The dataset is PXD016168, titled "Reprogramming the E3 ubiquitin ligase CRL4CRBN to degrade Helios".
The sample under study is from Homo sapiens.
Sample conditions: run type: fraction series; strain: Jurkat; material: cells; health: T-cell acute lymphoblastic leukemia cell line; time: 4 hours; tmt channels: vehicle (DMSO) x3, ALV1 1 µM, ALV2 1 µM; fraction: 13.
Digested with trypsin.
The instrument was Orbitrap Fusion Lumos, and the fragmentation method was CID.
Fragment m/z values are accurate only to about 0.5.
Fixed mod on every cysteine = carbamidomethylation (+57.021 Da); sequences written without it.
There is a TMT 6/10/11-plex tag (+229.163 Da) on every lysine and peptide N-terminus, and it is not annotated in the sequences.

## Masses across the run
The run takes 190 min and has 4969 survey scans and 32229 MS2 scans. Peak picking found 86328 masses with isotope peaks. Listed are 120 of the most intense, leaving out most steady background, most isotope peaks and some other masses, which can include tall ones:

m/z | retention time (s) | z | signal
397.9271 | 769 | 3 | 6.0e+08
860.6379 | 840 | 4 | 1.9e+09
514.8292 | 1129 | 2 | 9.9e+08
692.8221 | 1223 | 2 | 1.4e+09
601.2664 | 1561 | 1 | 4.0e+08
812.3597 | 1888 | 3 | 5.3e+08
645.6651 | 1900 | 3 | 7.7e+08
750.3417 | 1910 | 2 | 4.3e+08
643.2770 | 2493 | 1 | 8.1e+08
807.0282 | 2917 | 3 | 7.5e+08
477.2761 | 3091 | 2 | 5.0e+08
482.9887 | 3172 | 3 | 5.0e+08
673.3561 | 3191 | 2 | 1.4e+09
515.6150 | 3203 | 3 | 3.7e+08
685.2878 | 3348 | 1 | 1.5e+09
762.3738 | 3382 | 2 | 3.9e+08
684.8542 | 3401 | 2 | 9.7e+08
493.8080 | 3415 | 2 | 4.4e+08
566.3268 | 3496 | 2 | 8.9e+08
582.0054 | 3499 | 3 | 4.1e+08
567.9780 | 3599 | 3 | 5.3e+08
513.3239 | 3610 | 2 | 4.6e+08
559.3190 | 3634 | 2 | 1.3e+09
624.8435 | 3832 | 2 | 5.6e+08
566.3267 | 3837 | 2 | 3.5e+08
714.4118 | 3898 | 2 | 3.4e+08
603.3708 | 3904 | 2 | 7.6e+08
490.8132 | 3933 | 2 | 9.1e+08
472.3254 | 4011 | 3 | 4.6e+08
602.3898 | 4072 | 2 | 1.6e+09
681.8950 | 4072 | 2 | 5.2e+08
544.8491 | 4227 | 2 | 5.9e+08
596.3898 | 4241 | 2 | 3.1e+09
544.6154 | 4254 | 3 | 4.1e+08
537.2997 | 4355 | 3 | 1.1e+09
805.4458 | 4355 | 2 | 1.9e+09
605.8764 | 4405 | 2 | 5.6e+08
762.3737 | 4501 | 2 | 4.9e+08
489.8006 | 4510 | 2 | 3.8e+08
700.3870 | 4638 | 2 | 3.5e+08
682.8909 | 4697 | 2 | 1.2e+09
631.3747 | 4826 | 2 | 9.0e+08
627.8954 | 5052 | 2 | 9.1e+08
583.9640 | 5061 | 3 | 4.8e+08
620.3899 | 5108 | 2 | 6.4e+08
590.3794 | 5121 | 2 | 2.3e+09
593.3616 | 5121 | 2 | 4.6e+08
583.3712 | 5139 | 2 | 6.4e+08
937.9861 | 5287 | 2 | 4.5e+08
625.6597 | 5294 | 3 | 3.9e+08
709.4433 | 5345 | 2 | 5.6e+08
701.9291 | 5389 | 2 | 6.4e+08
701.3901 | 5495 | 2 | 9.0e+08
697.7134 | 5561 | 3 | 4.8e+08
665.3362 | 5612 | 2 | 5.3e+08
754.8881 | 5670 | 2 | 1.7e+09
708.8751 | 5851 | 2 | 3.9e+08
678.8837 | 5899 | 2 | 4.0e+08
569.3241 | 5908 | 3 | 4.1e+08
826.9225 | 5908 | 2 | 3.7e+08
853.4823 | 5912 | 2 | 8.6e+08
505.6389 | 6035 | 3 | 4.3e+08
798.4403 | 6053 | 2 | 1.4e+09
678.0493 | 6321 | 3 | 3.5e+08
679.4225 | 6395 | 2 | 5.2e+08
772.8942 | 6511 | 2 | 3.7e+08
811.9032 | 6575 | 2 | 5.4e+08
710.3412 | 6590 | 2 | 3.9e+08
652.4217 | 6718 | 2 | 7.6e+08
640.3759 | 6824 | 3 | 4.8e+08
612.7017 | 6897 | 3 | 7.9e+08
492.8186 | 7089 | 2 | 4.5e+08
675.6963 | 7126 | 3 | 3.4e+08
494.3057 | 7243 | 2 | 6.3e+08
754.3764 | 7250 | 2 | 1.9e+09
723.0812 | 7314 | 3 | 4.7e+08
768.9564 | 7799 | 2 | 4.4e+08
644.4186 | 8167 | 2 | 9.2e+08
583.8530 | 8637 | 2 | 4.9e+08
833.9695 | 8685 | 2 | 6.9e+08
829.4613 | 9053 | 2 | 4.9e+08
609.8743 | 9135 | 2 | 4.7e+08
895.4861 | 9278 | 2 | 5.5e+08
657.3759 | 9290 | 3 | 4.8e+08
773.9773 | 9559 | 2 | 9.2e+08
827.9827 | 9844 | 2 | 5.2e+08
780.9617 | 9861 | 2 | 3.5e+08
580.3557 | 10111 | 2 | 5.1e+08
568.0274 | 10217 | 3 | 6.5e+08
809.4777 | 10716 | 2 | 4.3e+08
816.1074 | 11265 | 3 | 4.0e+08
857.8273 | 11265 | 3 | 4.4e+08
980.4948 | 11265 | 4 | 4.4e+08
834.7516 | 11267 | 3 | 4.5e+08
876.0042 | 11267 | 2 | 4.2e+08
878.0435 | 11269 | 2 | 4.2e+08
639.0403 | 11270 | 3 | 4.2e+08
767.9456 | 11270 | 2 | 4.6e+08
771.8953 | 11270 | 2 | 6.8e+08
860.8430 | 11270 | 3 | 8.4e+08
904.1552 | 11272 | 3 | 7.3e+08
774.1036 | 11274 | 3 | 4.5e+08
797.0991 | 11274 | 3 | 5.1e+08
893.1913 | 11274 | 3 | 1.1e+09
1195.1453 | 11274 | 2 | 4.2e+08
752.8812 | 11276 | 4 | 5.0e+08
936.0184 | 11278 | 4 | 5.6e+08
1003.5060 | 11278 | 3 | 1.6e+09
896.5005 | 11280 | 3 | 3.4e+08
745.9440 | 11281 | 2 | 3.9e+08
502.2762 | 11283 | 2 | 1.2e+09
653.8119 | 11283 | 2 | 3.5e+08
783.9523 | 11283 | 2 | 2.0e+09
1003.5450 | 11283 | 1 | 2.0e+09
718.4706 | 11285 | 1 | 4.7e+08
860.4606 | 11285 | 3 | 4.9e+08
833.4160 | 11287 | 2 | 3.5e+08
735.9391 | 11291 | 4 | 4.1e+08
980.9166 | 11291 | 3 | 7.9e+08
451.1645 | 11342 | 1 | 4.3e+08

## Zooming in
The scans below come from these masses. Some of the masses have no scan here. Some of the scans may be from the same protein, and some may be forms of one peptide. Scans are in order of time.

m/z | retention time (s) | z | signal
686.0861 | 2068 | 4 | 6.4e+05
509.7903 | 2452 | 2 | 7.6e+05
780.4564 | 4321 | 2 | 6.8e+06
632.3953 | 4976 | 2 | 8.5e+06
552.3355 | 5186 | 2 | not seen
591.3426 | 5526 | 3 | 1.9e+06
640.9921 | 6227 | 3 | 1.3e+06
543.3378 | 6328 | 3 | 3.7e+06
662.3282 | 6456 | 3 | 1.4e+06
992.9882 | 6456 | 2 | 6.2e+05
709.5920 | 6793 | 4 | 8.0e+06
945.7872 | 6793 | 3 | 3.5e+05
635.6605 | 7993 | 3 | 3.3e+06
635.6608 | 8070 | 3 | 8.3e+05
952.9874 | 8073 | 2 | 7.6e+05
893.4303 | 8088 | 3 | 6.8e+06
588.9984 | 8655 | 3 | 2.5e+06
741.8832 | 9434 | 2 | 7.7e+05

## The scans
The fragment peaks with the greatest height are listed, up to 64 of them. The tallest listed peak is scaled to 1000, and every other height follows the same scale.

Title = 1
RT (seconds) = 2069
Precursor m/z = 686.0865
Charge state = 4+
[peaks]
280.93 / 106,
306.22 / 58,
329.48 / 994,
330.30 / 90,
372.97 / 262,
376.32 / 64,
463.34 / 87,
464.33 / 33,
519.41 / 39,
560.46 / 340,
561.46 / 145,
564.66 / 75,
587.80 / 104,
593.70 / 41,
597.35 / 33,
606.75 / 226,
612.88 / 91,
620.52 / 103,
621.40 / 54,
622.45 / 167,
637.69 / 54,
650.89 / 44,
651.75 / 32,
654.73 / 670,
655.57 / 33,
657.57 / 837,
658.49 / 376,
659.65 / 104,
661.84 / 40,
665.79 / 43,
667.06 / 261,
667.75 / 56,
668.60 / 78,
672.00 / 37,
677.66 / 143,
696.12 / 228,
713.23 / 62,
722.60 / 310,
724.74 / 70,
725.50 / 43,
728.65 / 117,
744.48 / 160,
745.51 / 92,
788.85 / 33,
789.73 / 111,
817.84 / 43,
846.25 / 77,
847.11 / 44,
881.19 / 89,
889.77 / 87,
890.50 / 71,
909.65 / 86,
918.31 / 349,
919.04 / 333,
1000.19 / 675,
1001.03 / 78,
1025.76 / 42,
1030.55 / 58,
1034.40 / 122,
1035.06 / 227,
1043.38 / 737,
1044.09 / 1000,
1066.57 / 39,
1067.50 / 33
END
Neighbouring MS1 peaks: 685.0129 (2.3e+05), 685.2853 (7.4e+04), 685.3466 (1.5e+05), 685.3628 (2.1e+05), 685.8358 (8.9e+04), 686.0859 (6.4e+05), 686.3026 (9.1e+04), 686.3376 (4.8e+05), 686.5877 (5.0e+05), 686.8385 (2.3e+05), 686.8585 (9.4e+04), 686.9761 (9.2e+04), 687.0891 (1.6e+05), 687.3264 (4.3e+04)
Peak annotations: 376.32 -> y1, 463.34 -> y2, 560.46 -> y3, 280.93 -> y3++, 657.57 -> y4, 329.48 -> y4++, 744.48 -> y5, 372.97 -> y5++, 788.85 -> b12++, 846.25 -> b14++, 889.77 -> b15++, 918.31 -> b16++, 1043.38 -> b18++, 890.50 -> y6-NH3, 561.46 -> y3 iso1, 658.49 -> y4 iso1, 745.51 -> y5 iso1
First choice: HPVYHPEEGGDEGGSGYSPPSK
Posterior probability: 99%

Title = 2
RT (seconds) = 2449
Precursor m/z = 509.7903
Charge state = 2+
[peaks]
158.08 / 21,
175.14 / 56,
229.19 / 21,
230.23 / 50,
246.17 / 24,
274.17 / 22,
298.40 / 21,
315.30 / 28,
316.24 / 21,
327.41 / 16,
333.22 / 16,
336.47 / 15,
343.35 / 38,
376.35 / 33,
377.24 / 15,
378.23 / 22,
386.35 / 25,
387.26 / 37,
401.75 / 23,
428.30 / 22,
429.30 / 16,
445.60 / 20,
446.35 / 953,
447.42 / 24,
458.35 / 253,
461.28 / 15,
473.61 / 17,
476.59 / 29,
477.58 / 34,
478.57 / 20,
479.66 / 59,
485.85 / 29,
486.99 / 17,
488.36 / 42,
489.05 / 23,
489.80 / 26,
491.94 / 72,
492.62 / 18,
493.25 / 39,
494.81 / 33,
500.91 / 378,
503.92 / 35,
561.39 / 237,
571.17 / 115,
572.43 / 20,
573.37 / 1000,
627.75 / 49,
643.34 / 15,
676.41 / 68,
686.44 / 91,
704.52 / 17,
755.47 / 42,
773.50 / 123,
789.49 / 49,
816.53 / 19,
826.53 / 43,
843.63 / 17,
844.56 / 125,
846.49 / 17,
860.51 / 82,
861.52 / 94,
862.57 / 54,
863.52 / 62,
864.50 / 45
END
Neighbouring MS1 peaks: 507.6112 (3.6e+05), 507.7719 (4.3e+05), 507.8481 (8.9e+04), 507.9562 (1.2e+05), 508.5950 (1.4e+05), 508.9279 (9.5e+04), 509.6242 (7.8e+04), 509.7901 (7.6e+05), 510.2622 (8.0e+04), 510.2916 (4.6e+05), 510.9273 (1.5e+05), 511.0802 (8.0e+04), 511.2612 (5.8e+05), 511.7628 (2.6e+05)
Peak annotations: 175.14 -> y1, 246.17 -> y2, 333.22 -> y3, 446.35 -> y4, 561.39 -> y5, 676.41 -> y6, 343.35 -> b1, 458.35 -> b2, 573.37 -> b3, 686.44 -> b4, 773.50 -> b5, 844.56 -> b6, 158.08 -> y1-NH3, 229.19 -> y2-NH3, 428.30 -> y4-H2O, 755.47 -> b5-H2O, 826.53 -> b6-H2O, 500.91 -> precursor-H2O++, 447.42 -> y4 iso1
First choice: IDDLSAR
Posterior probability: 99%

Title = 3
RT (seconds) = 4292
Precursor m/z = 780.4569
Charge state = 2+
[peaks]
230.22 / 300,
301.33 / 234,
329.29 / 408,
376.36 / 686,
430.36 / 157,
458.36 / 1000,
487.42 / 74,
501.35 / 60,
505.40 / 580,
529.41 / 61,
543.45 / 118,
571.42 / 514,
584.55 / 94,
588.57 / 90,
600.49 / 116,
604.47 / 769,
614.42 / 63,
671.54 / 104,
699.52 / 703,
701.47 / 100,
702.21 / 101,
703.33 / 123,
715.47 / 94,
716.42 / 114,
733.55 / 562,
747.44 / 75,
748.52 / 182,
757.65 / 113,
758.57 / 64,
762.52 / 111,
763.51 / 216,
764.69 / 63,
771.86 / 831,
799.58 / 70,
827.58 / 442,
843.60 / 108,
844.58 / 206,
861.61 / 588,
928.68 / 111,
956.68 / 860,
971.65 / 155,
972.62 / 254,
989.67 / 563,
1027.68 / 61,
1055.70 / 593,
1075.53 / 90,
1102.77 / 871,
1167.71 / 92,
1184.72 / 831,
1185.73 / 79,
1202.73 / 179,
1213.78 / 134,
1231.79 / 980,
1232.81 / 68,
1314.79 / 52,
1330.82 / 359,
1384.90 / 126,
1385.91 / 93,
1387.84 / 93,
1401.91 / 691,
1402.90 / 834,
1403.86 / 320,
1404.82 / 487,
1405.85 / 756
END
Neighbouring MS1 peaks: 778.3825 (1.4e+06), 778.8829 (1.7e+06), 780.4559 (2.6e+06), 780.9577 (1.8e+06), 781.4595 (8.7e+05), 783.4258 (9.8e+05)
Peak annotations: 376.36 -> y1, 505.40 -> y2, 604.47 -> y3, 733.55 -> y4, 861.61 -> y5, 989.67 -> y6, 1102.77 -> y7, 1231.79 -> y8, 329.29 -> b1, 458.36 -> b2, 571.42 -> b3, 699.52 -> b4, 827.58 -> b5, 956.68 -> b6, 1055.70 -> b7, 1184.72 -> b8, 487.42 -> y2-H2O, 715.47 -> y4-H2O, 716.42 -> y4-NH3, 843.60 -> y5-H2O, 844.58 -> y5-NH3, 971.65 -> y6-H2O, 972.62 -> y6-NH3, 1213.78 -> y8-H2O, 1167.71 -> b8-NH3, 301.33 -> a1, 430.36 -> a2, 543.45 -> a3, 671.54 -> a4, 799.58 -> a5, 1027.68 -> a7, 771.86 -> precursor-H2O++, 1185.73 -> b8 iso1, 1232.81 -> y8 iso1
First choice: VELQQEVEK
Posterior probability: 99%

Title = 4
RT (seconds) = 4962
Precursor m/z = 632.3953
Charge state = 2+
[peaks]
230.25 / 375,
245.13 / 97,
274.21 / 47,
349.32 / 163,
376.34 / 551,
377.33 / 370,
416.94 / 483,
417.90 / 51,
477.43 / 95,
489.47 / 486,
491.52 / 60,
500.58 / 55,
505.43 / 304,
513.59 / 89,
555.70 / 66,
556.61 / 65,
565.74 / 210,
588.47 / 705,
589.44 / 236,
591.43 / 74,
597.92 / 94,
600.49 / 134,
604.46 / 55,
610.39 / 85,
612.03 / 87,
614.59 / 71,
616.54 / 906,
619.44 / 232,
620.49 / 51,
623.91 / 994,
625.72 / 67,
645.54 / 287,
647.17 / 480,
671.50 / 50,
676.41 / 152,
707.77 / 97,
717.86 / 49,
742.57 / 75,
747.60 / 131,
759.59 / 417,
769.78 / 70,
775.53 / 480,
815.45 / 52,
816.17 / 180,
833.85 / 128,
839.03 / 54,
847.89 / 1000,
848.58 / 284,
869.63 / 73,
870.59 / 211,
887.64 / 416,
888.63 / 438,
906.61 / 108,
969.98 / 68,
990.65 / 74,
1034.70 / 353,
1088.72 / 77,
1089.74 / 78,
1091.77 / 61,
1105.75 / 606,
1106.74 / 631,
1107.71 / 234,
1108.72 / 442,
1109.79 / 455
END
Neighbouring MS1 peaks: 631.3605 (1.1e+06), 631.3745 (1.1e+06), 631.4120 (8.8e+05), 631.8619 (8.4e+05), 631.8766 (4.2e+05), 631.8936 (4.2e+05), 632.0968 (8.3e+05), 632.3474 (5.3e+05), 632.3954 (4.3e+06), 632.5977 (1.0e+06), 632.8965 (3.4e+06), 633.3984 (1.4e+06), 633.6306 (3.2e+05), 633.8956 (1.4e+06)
Peak annotations: 376.34 -> y1, 489.47 -> y2, 588.47 -> y3, 645.54 -> y4, 759.59 -> y5, 887.64 -> y6, 505.43 -> b2, 619.44 -> b3, 676.41 -> b4, 775.53 -> b5, 888.63 -> b6, 742.57 -> y5-NH3, 869.63 -> y6-H2O, 349.32 -> a1, 477.43 -> a2, 591.43 -> a3, 870.59 -> b6-H2O or y6-NH3, 589.44 -> y3 iso1, 620.49 -> b3 iso1
First choice: FQNGVLK
Posterior probability: 99%

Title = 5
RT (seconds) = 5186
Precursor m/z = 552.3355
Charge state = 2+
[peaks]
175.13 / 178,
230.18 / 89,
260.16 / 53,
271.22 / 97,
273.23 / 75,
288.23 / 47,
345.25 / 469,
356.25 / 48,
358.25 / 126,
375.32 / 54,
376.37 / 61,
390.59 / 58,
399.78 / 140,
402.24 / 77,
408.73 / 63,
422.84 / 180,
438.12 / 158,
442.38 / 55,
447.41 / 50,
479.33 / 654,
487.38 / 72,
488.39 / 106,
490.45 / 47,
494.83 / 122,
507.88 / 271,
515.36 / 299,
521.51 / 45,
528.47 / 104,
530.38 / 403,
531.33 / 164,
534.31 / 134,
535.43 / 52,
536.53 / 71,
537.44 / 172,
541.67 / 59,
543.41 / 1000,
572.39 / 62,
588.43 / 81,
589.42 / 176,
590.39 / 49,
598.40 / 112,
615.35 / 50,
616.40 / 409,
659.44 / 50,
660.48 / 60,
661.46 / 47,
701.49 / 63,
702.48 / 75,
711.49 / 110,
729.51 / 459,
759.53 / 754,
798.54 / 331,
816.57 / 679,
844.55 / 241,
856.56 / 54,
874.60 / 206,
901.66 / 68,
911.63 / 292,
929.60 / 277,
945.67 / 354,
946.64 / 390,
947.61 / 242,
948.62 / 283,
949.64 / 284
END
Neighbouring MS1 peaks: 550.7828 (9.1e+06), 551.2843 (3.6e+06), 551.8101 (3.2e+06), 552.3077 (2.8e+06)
Peak annotations: 175.13 -> y1, 288.23 -> y2, 375.32 -> y3, 488.39 -> y4, 589.42 -> y5, 702.48 -> y6, 759.53 -> y7, 345.25 -> b1, 402.24 -> b2, 515.36 -> b3, 616.40 -> b4, 729.51 -> b5, 816.57 -> b6, 929.60 -> b7, 271.22 -> y2-NH3, 358.25 -> y3-NH3, 572.39 -> y5-NH3, 598.40 -> b4-H2O, 711.49 -> b5-H2O, 798.54 -> b6-H2O, 911.63 -> b7-H2O, 487.38 -> a3, 588.43 -> a4, 701.49 -> a5, 901.66 -> a7, 543.41 -> precursor-H2O++, 590.39 -> y5 iso1
First choice: DGLTLSLR
Posterior probability: 99%

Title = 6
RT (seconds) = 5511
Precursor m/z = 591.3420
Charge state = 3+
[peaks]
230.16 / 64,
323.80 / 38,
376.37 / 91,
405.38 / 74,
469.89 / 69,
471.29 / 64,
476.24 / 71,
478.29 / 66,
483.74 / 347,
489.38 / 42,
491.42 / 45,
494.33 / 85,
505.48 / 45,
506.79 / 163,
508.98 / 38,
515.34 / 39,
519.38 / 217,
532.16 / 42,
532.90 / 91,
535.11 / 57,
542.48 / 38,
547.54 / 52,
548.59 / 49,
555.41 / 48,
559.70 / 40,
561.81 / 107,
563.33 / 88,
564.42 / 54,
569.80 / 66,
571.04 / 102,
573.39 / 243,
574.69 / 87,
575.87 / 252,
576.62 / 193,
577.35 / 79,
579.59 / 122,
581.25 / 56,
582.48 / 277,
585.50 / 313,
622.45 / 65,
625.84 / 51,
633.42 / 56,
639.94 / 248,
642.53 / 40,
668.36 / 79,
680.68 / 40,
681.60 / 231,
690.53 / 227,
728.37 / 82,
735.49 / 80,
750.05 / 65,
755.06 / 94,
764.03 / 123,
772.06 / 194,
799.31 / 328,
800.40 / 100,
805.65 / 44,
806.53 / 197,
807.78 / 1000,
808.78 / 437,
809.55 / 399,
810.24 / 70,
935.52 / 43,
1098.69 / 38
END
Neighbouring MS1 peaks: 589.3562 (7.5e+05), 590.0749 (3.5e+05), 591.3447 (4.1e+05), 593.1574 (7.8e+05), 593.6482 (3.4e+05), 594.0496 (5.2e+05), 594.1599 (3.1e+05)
Peak annotations: 494.33 -> y4, 622.45 -> y5, 735.49 -> y6, 806.53 -> y7, 935.52 -> y8, 1098.69 -> y9, 728.37 -> y10++, 483.74 -> b4++, 519.38 -> b5++, 575.87 -> b6++, 639.94 -> b7++, 690.53 -> b8++, 764.03 -> b9++, 799.31 -> b10++, 476.24 -> y4-H2O, 681.60 -> b8-H2O++, 755.06 -> b9-H2O++, 585.50 -> precursor-H2O+++
First choice: SKYEALQTFAR
Posterior probability: 99%

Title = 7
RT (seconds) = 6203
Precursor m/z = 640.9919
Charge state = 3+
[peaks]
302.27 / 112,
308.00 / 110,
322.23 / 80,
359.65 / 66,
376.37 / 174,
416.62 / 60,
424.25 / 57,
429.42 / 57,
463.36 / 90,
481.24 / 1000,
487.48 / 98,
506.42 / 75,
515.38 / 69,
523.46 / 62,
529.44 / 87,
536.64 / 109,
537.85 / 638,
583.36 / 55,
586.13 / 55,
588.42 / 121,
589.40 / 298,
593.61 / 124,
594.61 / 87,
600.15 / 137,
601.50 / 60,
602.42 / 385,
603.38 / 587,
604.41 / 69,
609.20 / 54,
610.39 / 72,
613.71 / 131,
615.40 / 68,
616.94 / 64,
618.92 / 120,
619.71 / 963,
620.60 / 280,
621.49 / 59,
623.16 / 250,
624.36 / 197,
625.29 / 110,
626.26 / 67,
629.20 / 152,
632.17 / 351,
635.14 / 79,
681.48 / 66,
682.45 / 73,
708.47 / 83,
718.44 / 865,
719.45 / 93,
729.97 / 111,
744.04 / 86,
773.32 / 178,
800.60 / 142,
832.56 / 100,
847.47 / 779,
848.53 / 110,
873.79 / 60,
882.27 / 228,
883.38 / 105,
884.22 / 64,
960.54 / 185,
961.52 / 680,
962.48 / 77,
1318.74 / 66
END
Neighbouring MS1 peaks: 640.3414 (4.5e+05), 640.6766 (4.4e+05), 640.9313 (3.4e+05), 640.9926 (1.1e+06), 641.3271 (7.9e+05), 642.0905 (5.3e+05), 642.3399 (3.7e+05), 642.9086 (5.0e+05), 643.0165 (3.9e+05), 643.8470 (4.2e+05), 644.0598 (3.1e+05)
Peak annotations: 322.23 -> y2, 506.42 -> y4, 603.38 -> y5, 302.27 -> y5++, 847.47 -> y7, 424.25 -> y7++, 960.54 -> y8, 481.24 -> y8++, 773.32 -> y13++, 589.40 -> b3, 832.56 -> b5, 961.52 -> b6, 537.85 -> b7++, 1318.74 -> b9, 708.47 -> b10++, 744.04 -> b11++, 800.60 -> b12++, 602.42 -> y10++ or b8++, 718.44 -> y6 or b4, 635.14 -> precursor-H2O+++, 604.41 -> y5 iso1, 848.53 -> y7 iso1, 962.48 -> b6 iso1
First choice: M[Oxidation]VIENELEDPAIM[Oxidation]R
Posterior probability: 99%

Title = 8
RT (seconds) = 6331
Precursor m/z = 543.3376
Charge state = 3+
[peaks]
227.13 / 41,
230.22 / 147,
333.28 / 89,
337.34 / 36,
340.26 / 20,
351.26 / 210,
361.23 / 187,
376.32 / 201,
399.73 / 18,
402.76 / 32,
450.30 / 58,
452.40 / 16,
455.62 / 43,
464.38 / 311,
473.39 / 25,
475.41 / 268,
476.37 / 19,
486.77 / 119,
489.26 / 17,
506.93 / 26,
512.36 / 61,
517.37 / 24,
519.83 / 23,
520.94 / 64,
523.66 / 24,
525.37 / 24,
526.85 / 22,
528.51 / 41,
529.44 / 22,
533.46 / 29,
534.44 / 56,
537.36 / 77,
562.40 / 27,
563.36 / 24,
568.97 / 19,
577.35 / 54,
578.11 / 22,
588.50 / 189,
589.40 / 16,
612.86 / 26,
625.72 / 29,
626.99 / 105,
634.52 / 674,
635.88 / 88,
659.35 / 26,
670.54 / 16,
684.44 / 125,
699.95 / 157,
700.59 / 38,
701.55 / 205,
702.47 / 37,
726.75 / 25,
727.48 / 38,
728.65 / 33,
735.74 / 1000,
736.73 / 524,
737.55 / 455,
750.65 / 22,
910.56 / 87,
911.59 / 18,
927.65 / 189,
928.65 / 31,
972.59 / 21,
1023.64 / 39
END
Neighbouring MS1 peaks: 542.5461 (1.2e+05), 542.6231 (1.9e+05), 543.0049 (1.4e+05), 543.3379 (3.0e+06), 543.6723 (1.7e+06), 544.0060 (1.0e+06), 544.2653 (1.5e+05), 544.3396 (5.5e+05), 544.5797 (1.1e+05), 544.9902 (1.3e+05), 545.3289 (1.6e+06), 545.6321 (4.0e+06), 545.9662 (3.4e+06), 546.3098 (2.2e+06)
Peak annotations: nothing assigned
First choice: unidentified

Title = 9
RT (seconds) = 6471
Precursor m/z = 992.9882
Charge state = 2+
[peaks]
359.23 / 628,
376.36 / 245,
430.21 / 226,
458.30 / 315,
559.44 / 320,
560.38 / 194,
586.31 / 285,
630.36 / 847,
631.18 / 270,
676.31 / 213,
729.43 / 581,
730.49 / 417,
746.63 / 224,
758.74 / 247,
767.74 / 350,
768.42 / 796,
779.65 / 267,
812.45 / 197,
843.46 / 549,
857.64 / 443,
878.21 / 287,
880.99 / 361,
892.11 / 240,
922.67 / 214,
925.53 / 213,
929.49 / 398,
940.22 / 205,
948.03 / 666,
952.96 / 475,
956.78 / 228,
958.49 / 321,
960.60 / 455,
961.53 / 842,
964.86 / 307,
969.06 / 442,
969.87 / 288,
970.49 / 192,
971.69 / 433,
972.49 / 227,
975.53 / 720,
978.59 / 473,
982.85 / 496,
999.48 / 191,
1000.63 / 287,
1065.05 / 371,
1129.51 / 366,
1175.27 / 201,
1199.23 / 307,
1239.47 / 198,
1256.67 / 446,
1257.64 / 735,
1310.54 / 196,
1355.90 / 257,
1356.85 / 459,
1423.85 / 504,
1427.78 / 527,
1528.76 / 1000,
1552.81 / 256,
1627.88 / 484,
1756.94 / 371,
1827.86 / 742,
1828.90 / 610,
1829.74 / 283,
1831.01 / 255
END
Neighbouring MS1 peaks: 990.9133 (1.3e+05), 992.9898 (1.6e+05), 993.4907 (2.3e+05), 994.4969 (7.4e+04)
Peak annotations: 676.31 -> y5, 999.48 -> y7, 1256.67 -> y9, 359.23 -> b1, 458.30 -> b2, 559.44 -> b3, 630.36 -> b4, 729.43 -> b5, 857.64 -> b6, 1239.47 -> y9-NH3, 1129.51 -> b8-NH3, 430.21 -> a2, 631.18 -> b4 iso1
First choice: EVTAVQECYLEVCR
Posterior probability: 99%

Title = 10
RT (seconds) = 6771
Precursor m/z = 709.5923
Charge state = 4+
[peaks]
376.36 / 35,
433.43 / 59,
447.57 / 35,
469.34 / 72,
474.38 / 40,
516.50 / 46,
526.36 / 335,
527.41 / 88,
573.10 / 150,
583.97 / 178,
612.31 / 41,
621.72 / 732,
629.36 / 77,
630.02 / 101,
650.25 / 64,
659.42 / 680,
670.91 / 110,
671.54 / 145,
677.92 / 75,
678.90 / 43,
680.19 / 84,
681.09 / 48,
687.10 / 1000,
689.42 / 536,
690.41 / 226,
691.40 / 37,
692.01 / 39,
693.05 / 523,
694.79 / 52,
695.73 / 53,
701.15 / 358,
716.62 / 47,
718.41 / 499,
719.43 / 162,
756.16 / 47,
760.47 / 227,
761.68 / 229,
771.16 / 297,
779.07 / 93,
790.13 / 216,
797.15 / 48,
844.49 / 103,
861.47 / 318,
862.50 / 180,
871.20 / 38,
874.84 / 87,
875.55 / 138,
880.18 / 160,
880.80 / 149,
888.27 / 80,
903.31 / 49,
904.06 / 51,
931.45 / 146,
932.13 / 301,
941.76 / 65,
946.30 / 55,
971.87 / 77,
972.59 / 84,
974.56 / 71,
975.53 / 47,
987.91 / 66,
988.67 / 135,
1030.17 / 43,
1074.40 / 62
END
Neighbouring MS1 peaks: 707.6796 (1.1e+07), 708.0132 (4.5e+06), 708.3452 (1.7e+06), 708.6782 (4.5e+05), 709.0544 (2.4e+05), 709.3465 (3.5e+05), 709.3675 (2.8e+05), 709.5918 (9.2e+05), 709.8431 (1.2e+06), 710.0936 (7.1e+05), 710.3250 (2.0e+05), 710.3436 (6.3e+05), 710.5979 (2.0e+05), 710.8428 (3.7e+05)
Peak annotations: 469.34 -> y3, 526.36 -> y4, 689.42 -> y5, 760.47 -> y6, 861.47 -> y7, 974.56 -> y8, 474.38 -> b2, 718.41 -> b4, 874.84 -> b13++, 583.97 -> b13+++, 931.45 -> b14++, 621.72 -> b14+++, 659.42 -> b15+++, 693.05 -> b16+++, 790.13 -> b19+++, 844.49 -> y7-NH3 or b20+++, 527.41 -> y4 iso1, 719.43 -> b4 iso1, 862.50 -> y7 iso1, 975.53 -> y8 iso1
First choice: EDEDPHRPPTSEELLTAYGYMR
Posterior probability: 99%

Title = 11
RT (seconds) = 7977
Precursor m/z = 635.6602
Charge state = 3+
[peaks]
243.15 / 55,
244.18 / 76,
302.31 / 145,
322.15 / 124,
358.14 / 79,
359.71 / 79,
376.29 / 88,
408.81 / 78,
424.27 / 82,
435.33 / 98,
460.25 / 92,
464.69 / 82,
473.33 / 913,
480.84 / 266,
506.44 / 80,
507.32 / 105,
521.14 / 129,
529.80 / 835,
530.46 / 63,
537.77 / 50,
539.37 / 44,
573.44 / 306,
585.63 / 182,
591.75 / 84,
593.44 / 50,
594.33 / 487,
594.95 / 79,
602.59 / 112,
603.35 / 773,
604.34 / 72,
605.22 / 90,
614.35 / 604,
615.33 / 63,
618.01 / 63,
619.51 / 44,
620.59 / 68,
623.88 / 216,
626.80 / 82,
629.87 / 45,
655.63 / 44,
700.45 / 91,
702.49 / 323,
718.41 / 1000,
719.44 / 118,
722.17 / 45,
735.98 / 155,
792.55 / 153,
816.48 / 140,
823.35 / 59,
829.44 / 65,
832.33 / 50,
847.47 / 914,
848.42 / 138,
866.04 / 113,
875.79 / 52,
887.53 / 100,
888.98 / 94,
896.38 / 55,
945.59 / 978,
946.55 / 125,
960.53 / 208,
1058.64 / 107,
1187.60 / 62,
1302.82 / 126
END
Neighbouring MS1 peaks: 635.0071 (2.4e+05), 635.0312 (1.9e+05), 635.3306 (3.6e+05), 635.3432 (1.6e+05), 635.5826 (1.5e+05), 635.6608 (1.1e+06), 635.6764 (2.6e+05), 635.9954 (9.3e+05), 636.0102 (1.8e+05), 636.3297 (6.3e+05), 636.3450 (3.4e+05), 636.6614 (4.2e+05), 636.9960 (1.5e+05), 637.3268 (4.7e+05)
Compared with scan 7, this peptide measures about 16.00 Da lighter. Recurring here: that scan's y2, y4, y5, y5++, y7, y7++, y8 and y8++. Shifted by that mass, divided by the ion's charge: that scan's b3 to 573.44, b5 to 816.48, b6 to 945.59, b7++ to 529.80, b9 to 1302.82.
Peak annotations: 322.15 -> y2, 435.33 -> y3, 506.44 -> y4, 603.35 -> y5, 302.31 -> y5++, 718.41 -> y6, 359.71 -> y6++, 847.47 -> y7, 424.27 -> y7++, 960.53 -> y8, 480.84 -> y8++, 602.59 -> y10++, 460.25 -> b2, 573.44 -> b3, 702.49 -> b4, 816.48 -> b5, 408.81 -> b5++, 945.59 -> b6, 473.33 -> b6++, 1058.64 -> b7, 529.80 -> b7++, 1187.60 -> b8, 594.33 -> b8++, 1302.82 -> b9, 735.98 -> b11++, 792.55 -> b12++, 866.04 -> b13++, 829.44 -> y7-H2O, 593.44 -> y10-H2O++, 585.63 -> b8-H2O++, 700.45 -> b10++ or y6-H2O, 629.87 -> precursor-H2O+++, 604.34 -> y5 iso1, 719.44 -> y6 iso1, 848.42 -> y7 iso1, 946.55 -> b6 iso1
First choice: MVIENELEDPAIM[Oxidation]R
Posterior probability: 99%

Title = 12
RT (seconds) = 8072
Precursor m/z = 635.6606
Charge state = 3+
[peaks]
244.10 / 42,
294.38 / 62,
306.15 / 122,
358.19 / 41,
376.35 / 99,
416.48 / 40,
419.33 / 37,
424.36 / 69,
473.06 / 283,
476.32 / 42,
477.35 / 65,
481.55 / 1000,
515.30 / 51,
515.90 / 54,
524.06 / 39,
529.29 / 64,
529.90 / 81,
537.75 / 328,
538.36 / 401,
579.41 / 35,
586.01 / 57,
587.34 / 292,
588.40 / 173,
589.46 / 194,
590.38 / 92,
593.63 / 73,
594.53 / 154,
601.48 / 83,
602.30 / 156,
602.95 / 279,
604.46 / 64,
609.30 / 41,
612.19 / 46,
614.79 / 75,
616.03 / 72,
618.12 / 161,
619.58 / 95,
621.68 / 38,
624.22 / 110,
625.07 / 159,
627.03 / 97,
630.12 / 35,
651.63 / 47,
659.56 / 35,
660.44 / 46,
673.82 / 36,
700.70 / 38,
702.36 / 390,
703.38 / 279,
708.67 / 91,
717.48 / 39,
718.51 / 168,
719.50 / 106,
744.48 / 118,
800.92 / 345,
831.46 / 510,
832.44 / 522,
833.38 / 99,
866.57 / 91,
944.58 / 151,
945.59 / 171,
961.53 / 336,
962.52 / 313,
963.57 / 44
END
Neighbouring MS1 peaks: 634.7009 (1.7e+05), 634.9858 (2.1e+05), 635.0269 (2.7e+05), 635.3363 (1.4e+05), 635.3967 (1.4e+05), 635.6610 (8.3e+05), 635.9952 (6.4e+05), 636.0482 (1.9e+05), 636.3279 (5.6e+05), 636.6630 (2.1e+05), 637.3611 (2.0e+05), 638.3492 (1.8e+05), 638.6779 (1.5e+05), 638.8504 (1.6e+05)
Against scan 7, the neutral mass is about 15.99 Da lighter. The peaks in common include that scan's b3, b5, b6 and b10++. Moved by the same mass, divided by the ion's charge: scan 7's y2 to 306.15, y5 to 587.34, y5++ to 294.38, y7 to 831.46, y7++ to 416.48.
Peak annotations: 306.15 -> y2, 419.33 -> y3, 587.34 -> y5, 294.38 -> y5++, 702.36 -> y6, 831.46 -> y7, 416.48 -> y7++, 944.58 -> y8, 473.06 -> y8++, 594.53 -> y10++, 476.32 -> b2, 589.46 -> b3, 718.51 -> b4, 832.44 -> b5, 961.53 -> b6, 602.30 -> b8++, 708.67 -> b10++, 537.75 -> b7++ or y9++, 590.38 -> b3 iso1, 833.38 -> b5 iso1
First choice: M[Oxidation]VIENELEDPAIMR
Posterior probability: 99%

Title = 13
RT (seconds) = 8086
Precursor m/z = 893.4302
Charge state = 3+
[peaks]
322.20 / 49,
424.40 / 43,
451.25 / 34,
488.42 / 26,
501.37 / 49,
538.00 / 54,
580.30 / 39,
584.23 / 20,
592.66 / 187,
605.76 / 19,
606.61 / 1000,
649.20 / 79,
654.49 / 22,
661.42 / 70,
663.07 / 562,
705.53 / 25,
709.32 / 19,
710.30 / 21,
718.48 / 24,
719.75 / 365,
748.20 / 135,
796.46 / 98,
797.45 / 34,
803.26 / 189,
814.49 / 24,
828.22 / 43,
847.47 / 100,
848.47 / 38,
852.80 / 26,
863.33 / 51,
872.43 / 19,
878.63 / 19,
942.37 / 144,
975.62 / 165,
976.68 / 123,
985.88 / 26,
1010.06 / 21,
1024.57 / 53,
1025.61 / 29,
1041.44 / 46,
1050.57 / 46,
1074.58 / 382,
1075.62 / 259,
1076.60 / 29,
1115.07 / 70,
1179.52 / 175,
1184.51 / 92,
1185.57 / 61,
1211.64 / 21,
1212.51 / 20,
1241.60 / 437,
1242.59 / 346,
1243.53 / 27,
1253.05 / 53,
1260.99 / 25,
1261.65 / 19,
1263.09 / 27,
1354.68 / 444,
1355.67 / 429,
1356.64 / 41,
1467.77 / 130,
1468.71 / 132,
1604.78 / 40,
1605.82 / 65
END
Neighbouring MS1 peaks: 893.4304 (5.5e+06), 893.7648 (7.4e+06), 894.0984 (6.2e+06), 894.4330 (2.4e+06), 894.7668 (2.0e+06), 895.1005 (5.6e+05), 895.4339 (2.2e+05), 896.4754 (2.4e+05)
Peak annotations: 322.20 -> y2, 451.25 -> y3, 580.30 -> y4, 709.32 -> y5, 796.46 -> y6, 1024.57 -> y8, 1184.51 -> y9, 592.66 -> y9++, 1241.60 -> y10, 1354.68 -> y11, 1467.77 -> y12, 1604.78 -> y13, 803.26 -> y13++, 501.37 -> b3, 661.42 -> b4, 718.48 -> b5, 847.47 -> b6, 975.62 -> b7, 1074.58 -> b8, 1211.64 -> b9, 606.61 -> b9++, 663.07 -> b10++, 719.75 -> b11++, 748.20 -> b12++, 828.22 -> b13++, 942.37 -> b15++, 1179.52 -> b19++, 797.45 -> y6 iso1, 848.47 -> b6 iso1, 976.68 -> b7 iso1, 1025.61 -> y8 iso1, 1075.62 -> b8 iso1, 1185.57 -> y9 iso1, 1242.59 -> y10 iso1, 1355.67 -> y11 iso1, 1468.71 -> y12 iso1
First choice: SALCGEQVHILGCEVSEEEFR
Posterior probability: 99%

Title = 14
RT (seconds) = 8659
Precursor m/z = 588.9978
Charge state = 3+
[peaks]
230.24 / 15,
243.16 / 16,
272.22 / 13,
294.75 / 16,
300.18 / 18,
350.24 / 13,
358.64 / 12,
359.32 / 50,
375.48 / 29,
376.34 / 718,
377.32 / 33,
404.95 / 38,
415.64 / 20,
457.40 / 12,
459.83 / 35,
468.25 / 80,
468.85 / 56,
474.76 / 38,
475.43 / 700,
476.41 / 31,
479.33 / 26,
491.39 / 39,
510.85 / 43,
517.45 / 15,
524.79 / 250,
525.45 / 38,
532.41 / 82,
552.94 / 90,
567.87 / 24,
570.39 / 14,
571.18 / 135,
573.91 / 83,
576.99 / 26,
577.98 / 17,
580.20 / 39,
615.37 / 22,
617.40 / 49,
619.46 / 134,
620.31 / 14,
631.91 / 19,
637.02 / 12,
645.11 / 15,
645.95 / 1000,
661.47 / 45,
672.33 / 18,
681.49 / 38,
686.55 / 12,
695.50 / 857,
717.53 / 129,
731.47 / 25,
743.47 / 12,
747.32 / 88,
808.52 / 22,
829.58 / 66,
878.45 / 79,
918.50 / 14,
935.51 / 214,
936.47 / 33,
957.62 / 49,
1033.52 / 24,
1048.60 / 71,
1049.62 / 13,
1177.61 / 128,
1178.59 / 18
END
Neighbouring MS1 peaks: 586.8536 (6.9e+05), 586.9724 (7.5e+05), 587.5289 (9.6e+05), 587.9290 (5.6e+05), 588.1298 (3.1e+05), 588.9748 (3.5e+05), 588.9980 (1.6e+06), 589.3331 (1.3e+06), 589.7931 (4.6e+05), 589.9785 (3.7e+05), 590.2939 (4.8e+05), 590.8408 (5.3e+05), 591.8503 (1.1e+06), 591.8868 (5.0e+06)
Peak annotations: 376.34 -> y1, 475.43 -> y2, 717.53 -> y4, 731.47 -> b4, 878.45 -> b5, 935.51 -> b6, 468.25 -> b6++, 1048.60 -> b7, 524.79 -> b7++, 1177.61 -> b8, 645.95 -> b9++, 695.50 -> b10++, 377.32 -> y1 iso1, 476.41 -> y2 iso1, 936.47 -> b6 iso1, 1049.62 -> b7 iso1, 1178.59 -> b8 iso1
First choice: EEQDFGIEIVK
Posterior probability: 99%

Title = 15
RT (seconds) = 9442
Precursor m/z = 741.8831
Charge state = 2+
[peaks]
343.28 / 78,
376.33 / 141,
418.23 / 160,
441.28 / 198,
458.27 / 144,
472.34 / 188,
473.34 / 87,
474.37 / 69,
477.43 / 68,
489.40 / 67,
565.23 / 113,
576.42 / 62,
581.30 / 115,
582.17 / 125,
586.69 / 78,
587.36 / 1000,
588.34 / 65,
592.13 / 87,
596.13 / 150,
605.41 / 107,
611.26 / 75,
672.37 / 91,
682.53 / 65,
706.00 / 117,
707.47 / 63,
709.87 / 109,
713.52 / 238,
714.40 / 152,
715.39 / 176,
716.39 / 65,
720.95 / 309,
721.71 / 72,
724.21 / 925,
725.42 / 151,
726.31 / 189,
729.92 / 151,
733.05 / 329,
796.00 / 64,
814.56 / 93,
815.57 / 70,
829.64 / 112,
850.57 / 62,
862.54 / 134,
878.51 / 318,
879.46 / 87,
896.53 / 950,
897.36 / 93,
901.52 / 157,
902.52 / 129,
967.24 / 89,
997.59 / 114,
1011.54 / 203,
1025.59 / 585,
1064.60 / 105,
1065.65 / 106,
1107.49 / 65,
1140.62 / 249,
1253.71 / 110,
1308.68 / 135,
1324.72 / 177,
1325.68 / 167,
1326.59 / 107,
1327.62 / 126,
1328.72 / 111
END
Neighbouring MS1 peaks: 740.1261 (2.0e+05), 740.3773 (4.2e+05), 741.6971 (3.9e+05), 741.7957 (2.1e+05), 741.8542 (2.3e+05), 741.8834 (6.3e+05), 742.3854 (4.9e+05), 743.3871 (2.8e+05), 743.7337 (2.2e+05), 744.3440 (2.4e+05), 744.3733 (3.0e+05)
Peak annotations: 458.27 -> y3, 605.41 -> y4, 896.53 -> y6, 1011.54 -> y7, 1140.62 -> y8, 472.34 -> b2, 587.36 -> b3, 715.39 -> b4, 878.51 -> b5, 1025.59 -> b6, 1308.68 -> b8, 441.28 -> y3-NH3, 850.57 -> a5, 997.59 -> a6, 733.05 -> precursor-H2O++, 716.39 -> b4 iso1, 897.36 -> y6 iso1
First choice: LEDQYFPWR
Posterior probability: 99%

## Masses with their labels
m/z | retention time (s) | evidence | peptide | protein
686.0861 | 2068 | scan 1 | HPVYHPEEGGDEGGSGYSPPSK | CEP152
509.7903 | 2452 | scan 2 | IDDLSAR | SEMA4D
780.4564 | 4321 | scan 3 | VELQQEVEK | MAFK
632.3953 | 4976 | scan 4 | FQNGVLK | SEMA4D
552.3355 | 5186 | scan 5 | DGLTLSLR | CEP152
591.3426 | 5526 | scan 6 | SKYEALQTFAR | MAFK (or a close relative)
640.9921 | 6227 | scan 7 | M[Oxidation]VIENELEDPAIM[Oxidation]R | PATL1
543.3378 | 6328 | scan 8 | unlabelled | -
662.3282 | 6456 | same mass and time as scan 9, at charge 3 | EVTAVQECYLEVCR | CEP152
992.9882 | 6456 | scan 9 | EVTAVQECYLEVCR | CEP152
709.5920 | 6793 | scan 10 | EDEDPHRPPTSEELLTAYGYMR | LSG1
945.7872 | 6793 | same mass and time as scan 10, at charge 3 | EDEDPHRPPTSEELLTAYGYMR | LSG1
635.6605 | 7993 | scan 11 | MVIENELEDPAIM[Oxidation]R | PATL1
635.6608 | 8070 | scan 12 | M[Oxidation]VIENELEDPAIMR | PATL1
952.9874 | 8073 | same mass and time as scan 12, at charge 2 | M[Oxidation]VIENELEDPAIMR | PATL1
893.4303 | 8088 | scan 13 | SALCGEQVHILGCEVSEEEFR | ELP5
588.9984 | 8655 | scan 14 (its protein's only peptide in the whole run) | EEQDFGIEIVK | CRBN (rests on one peptide)
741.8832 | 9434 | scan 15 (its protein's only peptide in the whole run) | LEDQYFPWR | RCC1L (rests on one peptide)

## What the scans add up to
- Scans 1, 5 and 9: 3 peptides of Centrosomal protein of 152 kDa (CEP152, O94986). These scans cover residues 116-137, 281-288 and 725-738 of its 1710 residues.
- Scans 2 and 4: 2 peptides of Semaphorin-4D (SEMA4D, Q92854). These scans cover residues 589-595 and 836-842 of its 862 residues.
- Scans 3 and 6: 2 peptides of Transcription factor MafK (MAFK, O60675). These scans cover residues 84-92 and 109-119 of its 156 residues. 1 of the peptides could also come from a close relative.